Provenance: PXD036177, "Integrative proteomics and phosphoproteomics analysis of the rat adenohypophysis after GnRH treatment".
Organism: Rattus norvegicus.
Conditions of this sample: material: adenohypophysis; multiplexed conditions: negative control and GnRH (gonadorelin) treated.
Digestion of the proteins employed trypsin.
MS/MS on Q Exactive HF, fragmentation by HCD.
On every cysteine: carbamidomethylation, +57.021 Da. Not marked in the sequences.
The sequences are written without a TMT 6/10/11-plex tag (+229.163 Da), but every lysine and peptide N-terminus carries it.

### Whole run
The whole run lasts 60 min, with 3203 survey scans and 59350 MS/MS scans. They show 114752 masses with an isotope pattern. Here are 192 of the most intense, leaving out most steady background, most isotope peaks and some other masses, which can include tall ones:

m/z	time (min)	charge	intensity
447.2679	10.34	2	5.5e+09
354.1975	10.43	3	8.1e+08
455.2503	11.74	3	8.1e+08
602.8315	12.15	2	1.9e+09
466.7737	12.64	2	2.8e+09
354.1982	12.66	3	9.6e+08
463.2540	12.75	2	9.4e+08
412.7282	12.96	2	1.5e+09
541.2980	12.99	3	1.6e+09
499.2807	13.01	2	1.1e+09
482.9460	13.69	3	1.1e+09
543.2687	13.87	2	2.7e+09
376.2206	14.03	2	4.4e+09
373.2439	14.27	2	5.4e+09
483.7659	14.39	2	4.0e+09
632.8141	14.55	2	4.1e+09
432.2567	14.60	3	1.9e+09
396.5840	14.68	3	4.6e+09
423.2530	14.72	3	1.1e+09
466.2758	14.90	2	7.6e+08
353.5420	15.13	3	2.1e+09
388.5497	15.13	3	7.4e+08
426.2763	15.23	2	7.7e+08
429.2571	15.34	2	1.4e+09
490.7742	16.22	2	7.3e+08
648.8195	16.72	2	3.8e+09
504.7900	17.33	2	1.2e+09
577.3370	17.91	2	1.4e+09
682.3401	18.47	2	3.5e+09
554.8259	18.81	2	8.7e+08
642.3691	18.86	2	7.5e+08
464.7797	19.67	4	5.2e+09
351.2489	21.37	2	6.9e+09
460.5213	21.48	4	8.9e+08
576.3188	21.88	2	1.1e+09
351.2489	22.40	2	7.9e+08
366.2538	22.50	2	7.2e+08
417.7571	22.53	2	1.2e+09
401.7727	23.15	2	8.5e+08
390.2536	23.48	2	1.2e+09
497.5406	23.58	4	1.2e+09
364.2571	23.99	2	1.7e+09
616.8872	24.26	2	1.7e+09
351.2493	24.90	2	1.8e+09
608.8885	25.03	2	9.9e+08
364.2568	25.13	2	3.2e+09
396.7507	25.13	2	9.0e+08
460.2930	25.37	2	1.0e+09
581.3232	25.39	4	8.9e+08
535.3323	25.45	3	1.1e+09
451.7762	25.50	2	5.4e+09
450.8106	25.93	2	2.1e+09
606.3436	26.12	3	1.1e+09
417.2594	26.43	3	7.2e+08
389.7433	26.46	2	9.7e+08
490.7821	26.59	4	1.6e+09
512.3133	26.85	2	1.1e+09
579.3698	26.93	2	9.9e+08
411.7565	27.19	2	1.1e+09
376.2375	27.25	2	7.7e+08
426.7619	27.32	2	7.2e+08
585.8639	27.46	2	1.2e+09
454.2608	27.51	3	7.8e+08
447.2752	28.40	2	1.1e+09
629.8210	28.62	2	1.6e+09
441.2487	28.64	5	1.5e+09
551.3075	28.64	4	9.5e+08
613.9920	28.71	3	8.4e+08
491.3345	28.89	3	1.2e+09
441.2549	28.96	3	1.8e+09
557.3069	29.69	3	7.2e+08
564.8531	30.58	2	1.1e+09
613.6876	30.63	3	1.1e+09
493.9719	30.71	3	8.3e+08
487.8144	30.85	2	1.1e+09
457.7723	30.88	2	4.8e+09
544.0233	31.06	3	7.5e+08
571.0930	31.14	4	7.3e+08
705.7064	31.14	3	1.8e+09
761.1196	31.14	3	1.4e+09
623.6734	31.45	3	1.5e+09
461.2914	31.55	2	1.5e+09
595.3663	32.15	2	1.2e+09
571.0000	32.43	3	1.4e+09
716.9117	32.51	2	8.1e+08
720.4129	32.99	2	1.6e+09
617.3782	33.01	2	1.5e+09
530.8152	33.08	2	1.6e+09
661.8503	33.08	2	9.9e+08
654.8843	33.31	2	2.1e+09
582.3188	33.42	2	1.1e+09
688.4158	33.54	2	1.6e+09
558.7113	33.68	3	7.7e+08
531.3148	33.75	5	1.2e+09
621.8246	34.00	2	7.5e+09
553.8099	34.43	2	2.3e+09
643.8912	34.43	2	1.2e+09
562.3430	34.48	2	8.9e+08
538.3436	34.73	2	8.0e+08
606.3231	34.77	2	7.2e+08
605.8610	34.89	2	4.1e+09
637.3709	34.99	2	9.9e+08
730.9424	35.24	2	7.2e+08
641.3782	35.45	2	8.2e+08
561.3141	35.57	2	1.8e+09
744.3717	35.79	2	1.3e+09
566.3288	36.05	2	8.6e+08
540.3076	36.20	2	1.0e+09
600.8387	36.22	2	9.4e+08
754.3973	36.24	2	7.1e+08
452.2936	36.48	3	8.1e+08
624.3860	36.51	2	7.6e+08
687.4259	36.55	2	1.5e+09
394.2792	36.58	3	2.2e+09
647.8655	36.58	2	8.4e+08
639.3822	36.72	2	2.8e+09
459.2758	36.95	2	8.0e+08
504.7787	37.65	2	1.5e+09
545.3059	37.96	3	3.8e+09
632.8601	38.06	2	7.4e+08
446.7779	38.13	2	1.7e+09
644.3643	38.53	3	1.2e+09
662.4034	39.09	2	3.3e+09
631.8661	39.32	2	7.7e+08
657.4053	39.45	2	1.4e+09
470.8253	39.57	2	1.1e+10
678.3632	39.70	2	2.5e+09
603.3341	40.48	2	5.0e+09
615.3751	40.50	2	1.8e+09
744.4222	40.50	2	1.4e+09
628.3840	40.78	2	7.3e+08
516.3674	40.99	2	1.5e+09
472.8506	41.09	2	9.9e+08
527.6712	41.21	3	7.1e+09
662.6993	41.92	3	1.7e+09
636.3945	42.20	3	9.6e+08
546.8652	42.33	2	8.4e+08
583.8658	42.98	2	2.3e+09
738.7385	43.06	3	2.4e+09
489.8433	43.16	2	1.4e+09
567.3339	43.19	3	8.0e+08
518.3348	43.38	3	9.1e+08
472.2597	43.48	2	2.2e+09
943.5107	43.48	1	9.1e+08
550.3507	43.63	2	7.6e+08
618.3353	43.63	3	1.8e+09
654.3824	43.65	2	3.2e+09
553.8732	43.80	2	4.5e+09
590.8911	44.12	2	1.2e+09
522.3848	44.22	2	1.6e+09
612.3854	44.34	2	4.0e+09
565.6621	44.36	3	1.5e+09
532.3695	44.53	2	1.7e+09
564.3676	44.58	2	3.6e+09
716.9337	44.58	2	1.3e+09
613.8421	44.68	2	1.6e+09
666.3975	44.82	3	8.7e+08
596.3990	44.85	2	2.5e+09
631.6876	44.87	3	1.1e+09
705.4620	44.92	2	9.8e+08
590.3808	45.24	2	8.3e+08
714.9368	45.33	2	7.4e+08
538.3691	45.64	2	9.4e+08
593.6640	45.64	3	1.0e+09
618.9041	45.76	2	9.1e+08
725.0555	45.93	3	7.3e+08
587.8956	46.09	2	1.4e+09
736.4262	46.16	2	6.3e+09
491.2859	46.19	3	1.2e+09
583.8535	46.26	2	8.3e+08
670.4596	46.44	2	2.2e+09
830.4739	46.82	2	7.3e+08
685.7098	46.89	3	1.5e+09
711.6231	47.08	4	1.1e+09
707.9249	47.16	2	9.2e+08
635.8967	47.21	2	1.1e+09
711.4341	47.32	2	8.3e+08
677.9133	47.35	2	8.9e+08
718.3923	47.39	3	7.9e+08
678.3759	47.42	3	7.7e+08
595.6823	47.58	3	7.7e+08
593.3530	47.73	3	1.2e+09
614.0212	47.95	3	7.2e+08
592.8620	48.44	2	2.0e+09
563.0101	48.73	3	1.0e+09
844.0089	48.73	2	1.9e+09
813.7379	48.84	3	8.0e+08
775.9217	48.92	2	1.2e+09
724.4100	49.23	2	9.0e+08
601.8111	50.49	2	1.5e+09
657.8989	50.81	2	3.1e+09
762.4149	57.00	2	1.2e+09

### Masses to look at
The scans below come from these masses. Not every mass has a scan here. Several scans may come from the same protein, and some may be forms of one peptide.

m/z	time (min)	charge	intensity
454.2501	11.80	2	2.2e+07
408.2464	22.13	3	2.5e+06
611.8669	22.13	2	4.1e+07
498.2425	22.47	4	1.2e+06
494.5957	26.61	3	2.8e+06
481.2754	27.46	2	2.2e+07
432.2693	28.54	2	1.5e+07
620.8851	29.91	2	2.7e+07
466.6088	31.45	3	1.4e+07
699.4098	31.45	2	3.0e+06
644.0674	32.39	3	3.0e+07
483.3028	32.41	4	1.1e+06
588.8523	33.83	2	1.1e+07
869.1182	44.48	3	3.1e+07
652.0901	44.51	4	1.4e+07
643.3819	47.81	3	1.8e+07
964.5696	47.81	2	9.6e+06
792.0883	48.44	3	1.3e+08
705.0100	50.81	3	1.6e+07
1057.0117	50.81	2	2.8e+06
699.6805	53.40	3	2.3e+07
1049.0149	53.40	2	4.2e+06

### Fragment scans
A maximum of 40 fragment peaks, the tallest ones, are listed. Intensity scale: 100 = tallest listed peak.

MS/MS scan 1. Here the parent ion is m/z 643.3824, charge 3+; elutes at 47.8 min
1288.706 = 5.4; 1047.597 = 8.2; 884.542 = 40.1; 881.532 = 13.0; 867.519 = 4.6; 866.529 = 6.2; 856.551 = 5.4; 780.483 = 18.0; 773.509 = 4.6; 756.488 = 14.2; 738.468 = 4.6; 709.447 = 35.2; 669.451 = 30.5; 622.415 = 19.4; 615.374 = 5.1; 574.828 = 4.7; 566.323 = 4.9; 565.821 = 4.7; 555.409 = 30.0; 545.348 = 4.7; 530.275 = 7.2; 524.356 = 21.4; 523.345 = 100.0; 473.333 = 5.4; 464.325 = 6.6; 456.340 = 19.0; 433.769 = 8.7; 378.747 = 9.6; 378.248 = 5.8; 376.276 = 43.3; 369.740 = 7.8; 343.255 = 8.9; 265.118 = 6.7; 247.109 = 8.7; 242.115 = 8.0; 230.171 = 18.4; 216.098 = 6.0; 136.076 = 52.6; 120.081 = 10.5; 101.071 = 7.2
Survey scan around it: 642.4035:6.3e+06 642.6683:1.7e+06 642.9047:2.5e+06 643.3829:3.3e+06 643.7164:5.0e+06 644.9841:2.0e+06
Fragment ions: Imm-Q at 101.071, Imm-F at 120.081, Imm-Y at 136.076, internal-SQ at 216.098, intact tag at 230.171, internal-YT-H2O at 247.109, internal-YT at 265.118, b1 at 343.255, y1 at 376.276, b2 at 456.340, y2 at 523.345, b3 at 555.409, y3 at 622.415, b4 at 669.451, y4 at 709.447, b5-H2O at 738.468, b5 at 756.488, y5 at 780.483, a6 at 856.551, b6-H2O at 866.529, b6-NH3 at 867.519, y6 at 881.532, b6 at 884.542, b7 at 1047.597, b10-H2O at 1288.706
Rank 1: ILVNSQYTASVFK - high

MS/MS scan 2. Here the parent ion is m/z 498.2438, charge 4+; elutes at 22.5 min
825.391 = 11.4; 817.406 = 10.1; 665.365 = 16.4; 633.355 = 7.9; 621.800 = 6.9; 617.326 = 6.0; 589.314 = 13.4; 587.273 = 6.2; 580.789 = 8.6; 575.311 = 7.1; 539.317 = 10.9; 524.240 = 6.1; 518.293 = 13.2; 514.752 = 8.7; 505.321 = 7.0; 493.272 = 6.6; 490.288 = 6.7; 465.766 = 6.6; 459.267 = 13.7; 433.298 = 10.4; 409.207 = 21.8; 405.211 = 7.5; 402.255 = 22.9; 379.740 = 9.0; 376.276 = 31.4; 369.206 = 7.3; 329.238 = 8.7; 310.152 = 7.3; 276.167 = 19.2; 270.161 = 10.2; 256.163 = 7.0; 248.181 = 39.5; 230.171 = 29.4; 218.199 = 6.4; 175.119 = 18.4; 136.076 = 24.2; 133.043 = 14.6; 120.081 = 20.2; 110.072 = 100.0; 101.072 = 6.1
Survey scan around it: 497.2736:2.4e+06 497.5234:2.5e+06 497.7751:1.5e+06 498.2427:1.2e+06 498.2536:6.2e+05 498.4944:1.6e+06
Fragment ions: Imm-H at 110.072, Imm-F at 120.081, Imm-C(cam) at 133.043, Imm-Y at 136.076, y1 at 175.119, intact tag at 230.171, b3^2+ at 270.161, y2 at 276.167, b2 at 402.255, y3 at 405.211, b5^2+ at 409.207, b7^2+ at 514.752, y4 at 518.293, b3 at 539.317, y9^2+ at 587.273, y5 at 665.365, b5 at 817.406, y6 at 825.391
Rank 1: TAHYDPNHCFIETR - high

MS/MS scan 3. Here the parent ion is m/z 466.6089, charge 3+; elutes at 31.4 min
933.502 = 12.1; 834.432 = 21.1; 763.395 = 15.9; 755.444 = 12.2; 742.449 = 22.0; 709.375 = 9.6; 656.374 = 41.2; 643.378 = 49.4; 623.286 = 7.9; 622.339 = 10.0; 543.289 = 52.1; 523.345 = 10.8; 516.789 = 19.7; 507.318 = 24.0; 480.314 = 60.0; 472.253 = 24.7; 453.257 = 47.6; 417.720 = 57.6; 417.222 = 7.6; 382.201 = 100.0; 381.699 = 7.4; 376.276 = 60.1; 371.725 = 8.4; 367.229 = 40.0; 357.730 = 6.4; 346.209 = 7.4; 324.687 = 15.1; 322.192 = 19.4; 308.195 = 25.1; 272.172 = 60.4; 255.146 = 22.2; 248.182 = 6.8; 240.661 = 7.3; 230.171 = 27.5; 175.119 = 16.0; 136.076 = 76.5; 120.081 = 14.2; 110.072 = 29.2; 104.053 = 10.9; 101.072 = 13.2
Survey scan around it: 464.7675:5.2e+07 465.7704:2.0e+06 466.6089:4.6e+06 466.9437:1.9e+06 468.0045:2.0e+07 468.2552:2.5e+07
Fragment ions: Imm-H at 110.072, Imm-Y at 136.076, y1 at 175.119, intact tag at 230.171, b2^2+ at 240.661, y2-NH3 at 255.146, y2 at 272.172, b3^2+ at 322.192, b1 at 367.229, b4^2+ at 371.725, y4 at 472.253, b2 at 480.314, y5 at 543.289, b3 at 643.378, y6 at 656.374, b4 at 742.449, y7 at 755.444
Rank 1: HLYVLAAEPR - high

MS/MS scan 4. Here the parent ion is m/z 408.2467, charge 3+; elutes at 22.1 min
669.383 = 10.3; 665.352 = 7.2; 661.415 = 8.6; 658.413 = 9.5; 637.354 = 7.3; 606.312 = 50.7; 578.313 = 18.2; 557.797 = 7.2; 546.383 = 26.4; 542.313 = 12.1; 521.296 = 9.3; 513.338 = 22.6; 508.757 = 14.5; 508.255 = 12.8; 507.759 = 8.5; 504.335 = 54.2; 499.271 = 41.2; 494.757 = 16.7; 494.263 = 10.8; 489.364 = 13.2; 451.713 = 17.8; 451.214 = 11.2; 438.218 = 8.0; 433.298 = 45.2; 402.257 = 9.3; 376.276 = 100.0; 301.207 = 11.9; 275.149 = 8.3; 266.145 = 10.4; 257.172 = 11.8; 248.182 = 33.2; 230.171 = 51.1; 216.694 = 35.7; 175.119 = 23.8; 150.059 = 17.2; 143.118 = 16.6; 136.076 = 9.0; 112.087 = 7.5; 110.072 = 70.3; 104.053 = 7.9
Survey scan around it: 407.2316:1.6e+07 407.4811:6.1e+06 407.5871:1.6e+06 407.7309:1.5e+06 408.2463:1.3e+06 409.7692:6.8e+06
Fragment ions: Imm-M at 104.053, intact tag at 230.171, b1 at 301.207, y1 at 376.276, b2 at 402.257, y2 at 433.298, y3 at 504.335, a3 at 521.296, b4-CH4SO at 542.313, b4 at 606.312
Rank 1: ATM(+15.99)GLAGK - high

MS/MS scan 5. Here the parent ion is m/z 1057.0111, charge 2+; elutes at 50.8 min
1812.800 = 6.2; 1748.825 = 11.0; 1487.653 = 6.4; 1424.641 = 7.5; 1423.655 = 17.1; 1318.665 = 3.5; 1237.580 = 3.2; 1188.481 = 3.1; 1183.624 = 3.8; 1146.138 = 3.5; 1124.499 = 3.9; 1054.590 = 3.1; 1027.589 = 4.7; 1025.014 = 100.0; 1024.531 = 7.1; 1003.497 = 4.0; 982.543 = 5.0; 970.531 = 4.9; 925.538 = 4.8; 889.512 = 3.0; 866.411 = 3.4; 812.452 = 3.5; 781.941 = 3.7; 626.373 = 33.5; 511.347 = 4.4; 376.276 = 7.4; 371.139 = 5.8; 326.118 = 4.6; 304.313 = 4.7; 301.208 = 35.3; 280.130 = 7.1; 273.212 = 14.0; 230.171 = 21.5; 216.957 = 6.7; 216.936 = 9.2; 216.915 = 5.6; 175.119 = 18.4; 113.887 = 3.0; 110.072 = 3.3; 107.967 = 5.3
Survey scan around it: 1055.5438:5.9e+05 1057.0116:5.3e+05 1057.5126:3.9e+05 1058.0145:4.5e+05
Fragment ions: y1 at 175.119, intact tag at 230.171, a1 at 273.212, b1 at 301.208, b3 at 511.347, b4 at 626.373, b5 at 812.452, b6 at 925.538, precursor-CH4SO^2+ at 1025.014, b7 at 1054.590, b8 at 1183.624, y10 at 1188.481, y11-CH4SO at 1237.580, y12-CH4SO at 1423.655, y12 at 1487.653, y15-CH4SO at 1748.825
Rank 1: APIDWIEEYTTGM(+15.99)ADR - high

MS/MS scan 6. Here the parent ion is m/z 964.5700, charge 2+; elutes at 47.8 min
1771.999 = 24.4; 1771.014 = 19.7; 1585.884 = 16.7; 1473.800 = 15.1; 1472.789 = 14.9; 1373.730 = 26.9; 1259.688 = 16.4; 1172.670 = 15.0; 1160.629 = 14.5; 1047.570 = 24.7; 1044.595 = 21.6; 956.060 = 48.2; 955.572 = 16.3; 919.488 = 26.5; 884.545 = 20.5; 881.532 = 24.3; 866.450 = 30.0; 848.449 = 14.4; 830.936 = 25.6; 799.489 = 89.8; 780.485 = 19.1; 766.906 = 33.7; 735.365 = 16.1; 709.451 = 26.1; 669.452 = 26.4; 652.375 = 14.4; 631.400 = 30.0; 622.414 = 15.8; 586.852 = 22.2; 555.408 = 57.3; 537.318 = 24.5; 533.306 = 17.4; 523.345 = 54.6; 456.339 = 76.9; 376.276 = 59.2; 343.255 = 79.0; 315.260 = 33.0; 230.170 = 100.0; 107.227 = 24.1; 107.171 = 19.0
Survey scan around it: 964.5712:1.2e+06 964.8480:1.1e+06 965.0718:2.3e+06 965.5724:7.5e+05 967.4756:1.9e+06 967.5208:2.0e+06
The same neutral mass as scan 1, in a different charge state and at about the same time. Shared peaks include that scan's b4, b6, y1, y2, y3, y4, y5 and y6.
Fragment ions: intact tag at 230.170, a1 at 315.260, b1 at 343.255, y1 at 376.276, b2 at 456.339, y2 at 523.345, b3 at 555.408, y3 at 622.414, b4 at 669.452, y4 at 709.451, y5 at 780.485, y6 at 881.532, b6 at 884.545, precursor-H2O^2+ at 955.572, precursor-NH3^2+ at 956.060, y7 at 1044.595, y9 at 1259.688, y10 at 1373.730, y11 at 1472.789, y11 iso1 at 1473.800, y12 at 1585.884
Rank 1: ILVNSQYTASVFK - high

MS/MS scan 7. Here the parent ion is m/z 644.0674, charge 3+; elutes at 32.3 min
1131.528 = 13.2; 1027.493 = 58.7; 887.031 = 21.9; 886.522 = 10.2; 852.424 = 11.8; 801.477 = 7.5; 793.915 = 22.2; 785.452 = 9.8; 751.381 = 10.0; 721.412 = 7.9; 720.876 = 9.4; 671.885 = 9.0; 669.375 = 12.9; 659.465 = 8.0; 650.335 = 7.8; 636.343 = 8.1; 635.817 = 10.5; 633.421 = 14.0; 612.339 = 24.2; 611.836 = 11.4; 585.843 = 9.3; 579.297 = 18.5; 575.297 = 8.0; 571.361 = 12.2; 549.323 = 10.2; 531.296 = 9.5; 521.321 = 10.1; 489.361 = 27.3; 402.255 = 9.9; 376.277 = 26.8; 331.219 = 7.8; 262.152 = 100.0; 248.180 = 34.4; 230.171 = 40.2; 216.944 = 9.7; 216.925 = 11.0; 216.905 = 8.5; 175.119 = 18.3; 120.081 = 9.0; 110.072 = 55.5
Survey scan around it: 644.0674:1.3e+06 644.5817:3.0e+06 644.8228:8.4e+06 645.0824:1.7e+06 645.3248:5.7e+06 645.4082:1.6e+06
Fragment ions: intact tag at 230.171, y1 at 376.277, y2 at 489.361, b5^2+ at 521.321, b6^2+ at 585.843, y4 at 659.465, b8^2+ at 671.885, b9^2+ at 721.412, y10^2+ at 801.477
Rank 1: VKPEEETAVLK - fairly high

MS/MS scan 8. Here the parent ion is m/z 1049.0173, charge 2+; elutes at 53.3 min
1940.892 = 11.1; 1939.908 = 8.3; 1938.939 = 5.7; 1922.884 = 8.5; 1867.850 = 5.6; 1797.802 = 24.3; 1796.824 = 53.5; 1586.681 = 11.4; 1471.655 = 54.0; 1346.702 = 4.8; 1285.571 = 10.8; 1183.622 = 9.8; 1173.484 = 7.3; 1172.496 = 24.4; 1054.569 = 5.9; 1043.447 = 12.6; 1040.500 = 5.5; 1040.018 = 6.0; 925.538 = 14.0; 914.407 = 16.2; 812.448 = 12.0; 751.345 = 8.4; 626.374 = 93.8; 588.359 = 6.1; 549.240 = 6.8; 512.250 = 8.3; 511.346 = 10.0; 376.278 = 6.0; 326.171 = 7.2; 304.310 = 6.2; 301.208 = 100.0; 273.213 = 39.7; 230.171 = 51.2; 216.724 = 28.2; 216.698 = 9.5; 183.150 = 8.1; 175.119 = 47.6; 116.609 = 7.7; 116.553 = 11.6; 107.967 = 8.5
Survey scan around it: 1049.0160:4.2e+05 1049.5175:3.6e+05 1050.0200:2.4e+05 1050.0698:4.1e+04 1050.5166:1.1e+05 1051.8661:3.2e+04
Relative to scan 5, this peptide measures about 15.99 Da lighter. Recurring here: scan 5's b1, b3, b4, b5, b6, b7, b8 and y1. Shifted by that mass: scan 5's y10 to 1172.496, y12 to 1471.655.
Fragment ions: y1 at 175.119, intact tag at 230.171, a1 at 273.213, b1 at 301.208, internal-PID at 326.171, b3 at 511.346, internal-PIDW at 512.250, y5 at 549.240, b4 at 626.374, y7 at 751.345, b5 at 812.448, y8 at 914.407, b6 at 925.538, precursor-H2O^2+ at 1040.018, precursor-NH3^2+ at 1040.500, y9 at 1043.447, b7 at 1054.569, y10 at 1172.496, b8 at 1183.622, y11 at 1285.571, b9 at 1346.702, y12 at 1471.655, y13 at 1586.681, y15 at 1796.824, b15 at 1922.884
Rank 1: APIDWIEEYTTGMADR - high

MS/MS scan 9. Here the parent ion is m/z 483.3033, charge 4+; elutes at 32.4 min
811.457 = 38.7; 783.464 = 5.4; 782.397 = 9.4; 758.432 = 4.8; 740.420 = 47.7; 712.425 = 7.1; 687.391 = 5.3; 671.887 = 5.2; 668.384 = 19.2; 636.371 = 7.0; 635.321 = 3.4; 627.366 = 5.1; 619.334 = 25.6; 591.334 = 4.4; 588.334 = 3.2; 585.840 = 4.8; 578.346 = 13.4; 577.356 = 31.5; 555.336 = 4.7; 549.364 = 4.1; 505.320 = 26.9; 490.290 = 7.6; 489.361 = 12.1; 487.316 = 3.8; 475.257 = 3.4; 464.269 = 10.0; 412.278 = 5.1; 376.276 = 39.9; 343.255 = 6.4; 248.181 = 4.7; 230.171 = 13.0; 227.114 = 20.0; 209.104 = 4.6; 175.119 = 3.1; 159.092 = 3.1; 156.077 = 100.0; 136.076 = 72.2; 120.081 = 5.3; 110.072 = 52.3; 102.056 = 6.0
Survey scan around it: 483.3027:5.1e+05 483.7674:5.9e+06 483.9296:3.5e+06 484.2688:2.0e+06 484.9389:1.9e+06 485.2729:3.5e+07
The same neutral mass as scan 7, at another charge and at about the same time. Recurring here: scan 7's b6^2+, b8^2+, y1 and y2.
Fragment ions: Imm-E at 102.056, intact tag at 230.171, y1 at 376.276, y2 at 489.361, b6^2+ at 585.840, b7-H2O^2+ at 627.366, b7^2+ at 636.371, b8^2+ at 671.887, b9-H2O^2+ at 712.425
Rank 1: VKPEEETAVLK - fairly high

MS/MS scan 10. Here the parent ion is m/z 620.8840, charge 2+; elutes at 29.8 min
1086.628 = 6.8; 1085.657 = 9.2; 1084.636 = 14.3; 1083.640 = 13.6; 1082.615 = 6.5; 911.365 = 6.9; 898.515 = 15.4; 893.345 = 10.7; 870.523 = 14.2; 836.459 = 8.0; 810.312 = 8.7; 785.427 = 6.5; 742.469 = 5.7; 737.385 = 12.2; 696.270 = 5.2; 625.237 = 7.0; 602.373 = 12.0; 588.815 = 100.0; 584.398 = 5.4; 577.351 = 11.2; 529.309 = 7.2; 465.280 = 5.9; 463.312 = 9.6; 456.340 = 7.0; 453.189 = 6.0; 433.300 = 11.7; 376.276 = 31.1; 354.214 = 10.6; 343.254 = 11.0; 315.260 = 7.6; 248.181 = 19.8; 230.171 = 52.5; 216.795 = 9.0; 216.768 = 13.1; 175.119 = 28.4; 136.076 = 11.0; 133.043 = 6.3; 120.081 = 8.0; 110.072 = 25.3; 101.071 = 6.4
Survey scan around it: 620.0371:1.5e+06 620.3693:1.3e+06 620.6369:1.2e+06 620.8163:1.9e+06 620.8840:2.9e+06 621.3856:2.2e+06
Fragment ions: Imm-Q at 101.071, y1 at 175.119, intact tag at 230.171, a1 at 315.260, b1 at 343.254, y3-NH3 at 354.214, b2 at 456.340, b3 at 584.398, b5 at 742.469, y7 at 785.427, b6 at 870.523, y8 at 898.515
Rank 1: LLQSAQPVR - high

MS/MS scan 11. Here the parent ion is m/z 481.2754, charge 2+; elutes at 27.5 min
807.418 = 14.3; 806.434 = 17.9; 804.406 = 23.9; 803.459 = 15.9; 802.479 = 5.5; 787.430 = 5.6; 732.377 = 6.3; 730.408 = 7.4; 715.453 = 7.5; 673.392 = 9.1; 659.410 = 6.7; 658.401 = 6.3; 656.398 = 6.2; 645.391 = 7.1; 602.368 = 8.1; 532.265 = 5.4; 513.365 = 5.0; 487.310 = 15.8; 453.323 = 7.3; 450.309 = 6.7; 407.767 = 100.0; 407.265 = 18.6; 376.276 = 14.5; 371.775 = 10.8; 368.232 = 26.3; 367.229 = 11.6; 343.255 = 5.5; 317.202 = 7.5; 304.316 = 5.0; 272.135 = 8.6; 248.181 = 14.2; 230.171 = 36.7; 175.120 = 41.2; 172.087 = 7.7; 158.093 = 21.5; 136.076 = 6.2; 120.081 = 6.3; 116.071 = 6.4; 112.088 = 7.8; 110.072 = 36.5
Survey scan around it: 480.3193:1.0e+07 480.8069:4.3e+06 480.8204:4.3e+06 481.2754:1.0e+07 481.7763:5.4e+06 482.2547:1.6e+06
Fragment ions: Imm-R-NH3 at 112.088, y1-NH3 at 158.093, y1 at 175.120, intact tag at 230.171, y3-NH3 at 272.135, b1 at 317.202, b3 at 487.310, y5 at 532.265, a4 at 645.391, b4 at 673.392, b5 at 730.408, b6 at 787.430
Rank 1: SLGWGGR - high

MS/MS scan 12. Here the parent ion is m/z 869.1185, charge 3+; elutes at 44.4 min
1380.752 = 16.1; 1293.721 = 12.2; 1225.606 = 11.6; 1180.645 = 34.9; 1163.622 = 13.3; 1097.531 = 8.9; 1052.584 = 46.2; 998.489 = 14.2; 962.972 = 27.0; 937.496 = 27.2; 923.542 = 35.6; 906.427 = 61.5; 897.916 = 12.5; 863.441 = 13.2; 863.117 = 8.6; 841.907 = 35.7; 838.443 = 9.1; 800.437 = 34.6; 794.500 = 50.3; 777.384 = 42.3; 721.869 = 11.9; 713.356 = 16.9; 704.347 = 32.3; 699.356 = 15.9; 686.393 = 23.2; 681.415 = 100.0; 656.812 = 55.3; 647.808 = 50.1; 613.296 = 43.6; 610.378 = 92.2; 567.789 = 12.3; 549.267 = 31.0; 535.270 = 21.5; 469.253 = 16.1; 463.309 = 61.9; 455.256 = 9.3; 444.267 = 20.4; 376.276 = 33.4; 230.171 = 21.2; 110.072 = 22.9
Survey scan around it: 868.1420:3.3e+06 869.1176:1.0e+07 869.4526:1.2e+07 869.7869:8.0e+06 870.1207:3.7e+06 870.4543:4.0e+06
Fragment ions: Imm-H at 110.072, intact tag at 230.171, y1 at 376.276, b2 at 444.267, y2 at 463.309, b6^2+ at 469.253, b7^2+ at 549.267, y3 at 610.378, b8^2+ at 613.296, b9-H2O^2+ at 647.808, b9^2+ at 656.812, y4 at 681.415, b4 at 686.393, b10-H2O^2+ at 704.347, b10^2+ at 713.356, b11^2+ at 777.384, y5 at 794.500, b5 at 800.437, b12^2+ at 841.907, precursor-H2O^3+ at 863.117, precursor-NH3^3+ at 863.441, b13-NH3^2+ at 897.916, b13^2+ at 906.427, y6 at 923.542, b6 at 937.496, b14^2+ at 962.972, b15^2+ at 998.489, y7 at 1052.584, b7 at 1097.531, y8-NH3 at 1163.622, y8 at 1180.645, y9 at 1293.721, y10 at 1380.752
Rank 1: VDLENHCQSLQEELAFSK - high

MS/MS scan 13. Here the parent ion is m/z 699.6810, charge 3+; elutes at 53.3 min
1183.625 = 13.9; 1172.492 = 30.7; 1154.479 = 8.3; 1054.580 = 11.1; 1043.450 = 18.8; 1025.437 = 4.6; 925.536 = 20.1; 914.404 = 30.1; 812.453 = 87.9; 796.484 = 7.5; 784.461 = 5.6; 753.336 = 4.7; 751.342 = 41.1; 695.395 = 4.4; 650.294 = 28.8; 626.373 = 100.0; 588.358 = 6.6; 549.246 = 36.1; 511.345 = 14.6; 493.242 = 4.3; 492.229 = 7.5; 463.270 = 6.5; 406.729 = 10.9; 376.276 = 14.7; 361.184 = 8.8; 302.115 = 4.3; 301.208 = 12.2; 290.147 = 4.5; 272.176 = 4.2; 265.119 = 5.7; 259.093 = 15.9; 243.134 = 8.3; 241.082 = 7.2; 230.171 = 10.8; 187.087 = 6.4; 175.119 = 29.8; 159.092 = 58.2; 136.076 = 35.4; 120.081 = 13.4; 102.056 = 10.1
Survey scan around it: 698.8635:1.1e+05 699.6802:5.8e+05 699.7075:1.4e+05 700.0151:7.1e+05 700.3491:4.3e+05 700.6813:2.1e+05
Same neutral mass as scan 8, at another charge and at about the same time. Recurring here: that scan's b7, b8, y1, y5, y7, y8, y9 and y10.
Fragment ions: Imm-E at 102.056, Imm-Y at 136.076, Imm-W at 159.092, y1 at 175.119, intact tag at 230.171, internal-EE-H2O at 241.082, internal-IE at 243.134, internal-EE at 259.093, internal-YT at 265.119, y2 at 290.147, b1 at 301.208, internal-DW at 302.115, y3 at 361.184, y4 at 492.229, b3 at 511.345, y5 at 549.246, b4 at 626.373, y6 at 650.294, y7 at 751.342, a5 at 784.461, b5 at 812.453, y8 at 914.404, b6 at 925.536, y9-H2O at 1025.437, y9 at 1043.450, b7 at 1054.580, y10-H2O at 1154.479, y10 at 1172.492, b8 at 1183.625
Rank 1: APIDWIEEYTTGMADR - high

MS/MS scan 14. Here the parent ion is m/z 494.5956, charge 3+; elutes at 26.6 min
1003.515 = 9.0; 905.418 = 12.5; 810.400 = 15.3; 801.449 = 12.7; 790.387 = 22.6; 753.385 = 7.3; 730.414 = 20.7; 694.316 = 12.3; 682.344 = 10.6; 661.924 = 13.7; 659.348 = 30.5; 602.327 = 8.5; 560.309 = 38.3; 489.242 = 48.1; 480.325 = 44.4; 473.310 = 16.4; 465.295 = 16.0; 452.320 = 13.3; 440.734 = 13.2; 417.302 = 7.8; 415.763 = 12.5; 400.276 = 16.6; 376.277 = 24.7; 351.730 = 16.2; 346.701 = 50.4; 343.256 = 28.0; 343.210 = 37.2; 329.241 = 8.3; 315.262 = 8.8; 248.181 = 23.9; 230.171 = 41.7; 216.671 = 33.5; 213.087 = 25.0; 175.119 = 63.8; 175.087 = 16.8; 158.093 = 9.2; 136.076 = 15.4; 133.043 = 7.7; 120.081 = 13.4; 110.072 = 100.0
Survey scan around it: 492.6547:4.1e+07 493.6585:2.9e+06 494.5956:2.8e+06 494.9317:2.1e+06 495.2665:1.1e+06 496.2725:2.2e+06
Fragment ions: Imm-H at 110.072, y1-NH3 at 158.093, y1 at 175.119, internal-PD at 213.087, intact tag at 230.171, a1 at 315.262, b1 at 343.256, b4^2+ at 346.701, b6^2+ at 440.734, a2 at 452.320, y5 at 489.242, y6 at 602.327, y7 at 659.348, y8 at 790.387, y9 at 905.418
Rank 1: LHPDMGIGGAER - high

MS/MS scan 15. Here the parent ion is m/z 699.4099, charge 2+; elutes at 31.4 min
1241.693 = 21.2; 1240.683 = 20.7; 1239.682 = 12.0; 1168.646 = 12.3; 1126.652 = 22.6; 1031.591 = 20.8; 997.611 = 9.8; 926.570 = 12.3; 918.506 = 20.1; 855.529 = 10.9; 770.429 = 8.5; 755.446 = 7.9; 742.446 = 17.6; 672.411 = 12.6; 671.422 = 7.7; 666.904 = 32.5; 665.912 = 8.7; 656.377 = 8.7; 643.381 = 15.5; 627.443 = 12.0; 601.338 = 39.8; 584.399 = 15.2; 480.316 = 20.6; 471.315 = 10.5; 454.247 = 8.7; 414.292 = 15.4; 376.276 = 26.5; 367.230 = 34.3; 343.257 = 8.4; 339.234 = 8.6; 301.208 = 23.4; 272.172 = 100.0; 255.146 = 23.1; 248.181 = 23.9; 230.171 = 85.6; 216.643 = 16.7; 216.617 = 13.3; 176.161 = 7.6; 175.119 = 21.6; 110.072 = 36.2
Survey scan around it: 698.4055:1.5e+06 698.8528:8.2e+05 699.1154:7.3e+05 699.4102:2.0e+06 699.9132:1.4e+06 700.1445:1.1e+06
Same neutral mass as scan 3, in a different charge state and at about the same time. Shared peaks include that scan's b1, b2, b3, b4, y1, y2, y6 and y7.
Fragment ions: Imm-H at 110.072, y1 at 175.119, intact tag at 230.171, y2-NH3 at 255.146, y2 at 272.172, a1 at 339.234, b1 at 367.230, y4-H2O at 454.247, b2 at 480.316, b3 at 643.381, y6 at 656.377, b4 at 742.446, y7 at 755.446, b5 at 855.529, y8 at 918.506, b6 at 926.570, b7 at 997.611, y9 at 1031.591, b8 at 1126.652
Rank 1: HLYVLAAEPR - high

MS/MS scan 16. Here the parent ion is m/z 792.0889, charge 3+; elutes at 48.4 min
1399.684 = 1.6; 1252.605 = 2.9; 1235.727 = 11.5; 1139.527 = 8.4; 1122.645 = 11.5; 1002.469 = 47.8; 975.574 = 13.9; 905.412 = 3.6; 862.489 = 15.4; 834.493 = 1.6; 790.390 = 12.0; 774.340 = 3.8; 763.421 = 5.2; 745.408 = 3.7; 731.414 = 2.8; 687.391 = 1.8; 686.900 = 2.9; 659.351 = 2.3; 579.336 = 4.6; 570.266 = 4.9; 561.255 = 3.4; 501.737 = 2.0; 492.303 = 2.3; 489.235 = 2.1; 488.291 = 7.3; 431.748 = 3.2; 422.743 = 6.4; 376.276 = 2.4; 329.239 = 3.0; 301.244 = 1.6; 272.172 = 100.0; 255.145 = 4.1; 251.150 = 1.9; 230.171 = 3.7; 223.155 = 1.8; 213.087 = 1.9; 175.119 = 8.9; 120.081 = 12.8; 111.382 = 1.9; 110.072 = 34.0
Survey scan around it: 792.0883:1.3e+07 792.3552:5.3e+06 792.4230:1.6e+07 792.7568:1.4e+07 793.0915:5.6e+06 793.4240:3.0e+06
Compared with scan 14, this peptide measures about 892.48 Da heavier. Shared peaks include that scan's y1, y7, y8 and y9. Moved by the same mass: that scan's b1 to 1235.727 (b9 here).
Fragment ions: Imm-H at 110.072, Imm-F at 120.081, y1 at 175.119, internal-PD at 213.087, internal-LH-CO at 223.155, intact tag at 230.171, internal-LH at 251.150, a1 at 301.244, b1 at 329.239, b2 at 492.303, y10^2+ at 501.737, y11^2+ at 570.266, b3 at 579.336, y7 at 659.351, b10^2+ at 686.900, b5-H2O at 745.408, b5 at 763.421, y8 at 790.390, a6 at 834.493, b6 at 862.489, y9 at 905.412, b7 at 975.574, y10 at 1002.469, b8 at 1122.645, y11 at 1139.527, b9 at 1235.727, y12 at 1252.605, y13 at 1399.684
Rank 1: VYSPSVLFLHPDMGIGGAER - high

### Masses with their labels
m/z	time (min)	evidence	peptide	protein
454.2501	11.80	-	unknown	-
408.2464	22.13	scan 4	ATM(+15.99)GLAGK	Alg2
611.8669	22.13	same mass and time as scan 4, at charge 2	ATM(+15.99)GLAGK	Alg2
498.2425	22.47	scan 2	TAHYDPNHCFIETR	Alg2
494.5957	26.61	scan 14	LHPDMGIGGAER	Alg2
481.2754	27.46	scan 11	SLGWGGR	Alg2
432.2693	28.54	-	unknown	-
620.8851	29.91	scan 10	LLQSAQPVR	Anapc1
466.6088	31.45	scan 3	HLYVLAAEPR	Anapc1
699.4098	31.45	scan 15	HLYVLAAEPR	Anapc1
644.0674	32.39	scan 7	VKPEEETAVLK	Anapc1
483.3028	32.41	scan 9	VKPEEETAVLK	Anapc1
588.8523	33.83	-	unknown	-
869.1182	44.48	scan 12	VDLENHCQSLQEELAFSK	Lmnb2
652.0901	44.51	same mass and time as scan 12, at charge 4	VDLENHCQSLQEELAFSK	Lmnb2
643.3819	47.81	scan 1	ILVNSQYTASVFK	Alg2
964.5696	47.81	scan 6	ILVNSQYTASVFK	Alg2
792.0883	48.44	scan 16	VYSPSVLFLHPDMGIGGAER	Alg2
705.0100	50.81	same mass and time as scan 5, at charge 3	APIDWIEEYTTGM(+15.99)ADR	Alg2
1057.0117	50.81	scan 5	APIDWIEEYTTGM(+15.99)ADR	Alg2
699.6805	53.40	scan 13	APIDWIEEYTTGMADR	Alg2
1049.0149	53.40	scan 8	APIDWIEEYTTGMADR	Alg2

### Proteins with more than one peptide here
- Scans 1, 2, 4, 5, 6, 8, 11, 13, 14 and 16: 7 peptides of Alpha-1,3/1,6-mannosyltransferase ALG2 (Alg2, A6KJG8). These scans cover residues 12-31, 51-64, 78-84, 157-185 and 384-391 of its 415 residues.
- Scans 3, 7, 9, 10 and 15: 3 peptides of Anaphase-promoting complex subunit 1 (Anapc1, A6HQ36). These scans cover residues 274-284, 1040-1048 and 1608-1617 of its 1944 residues.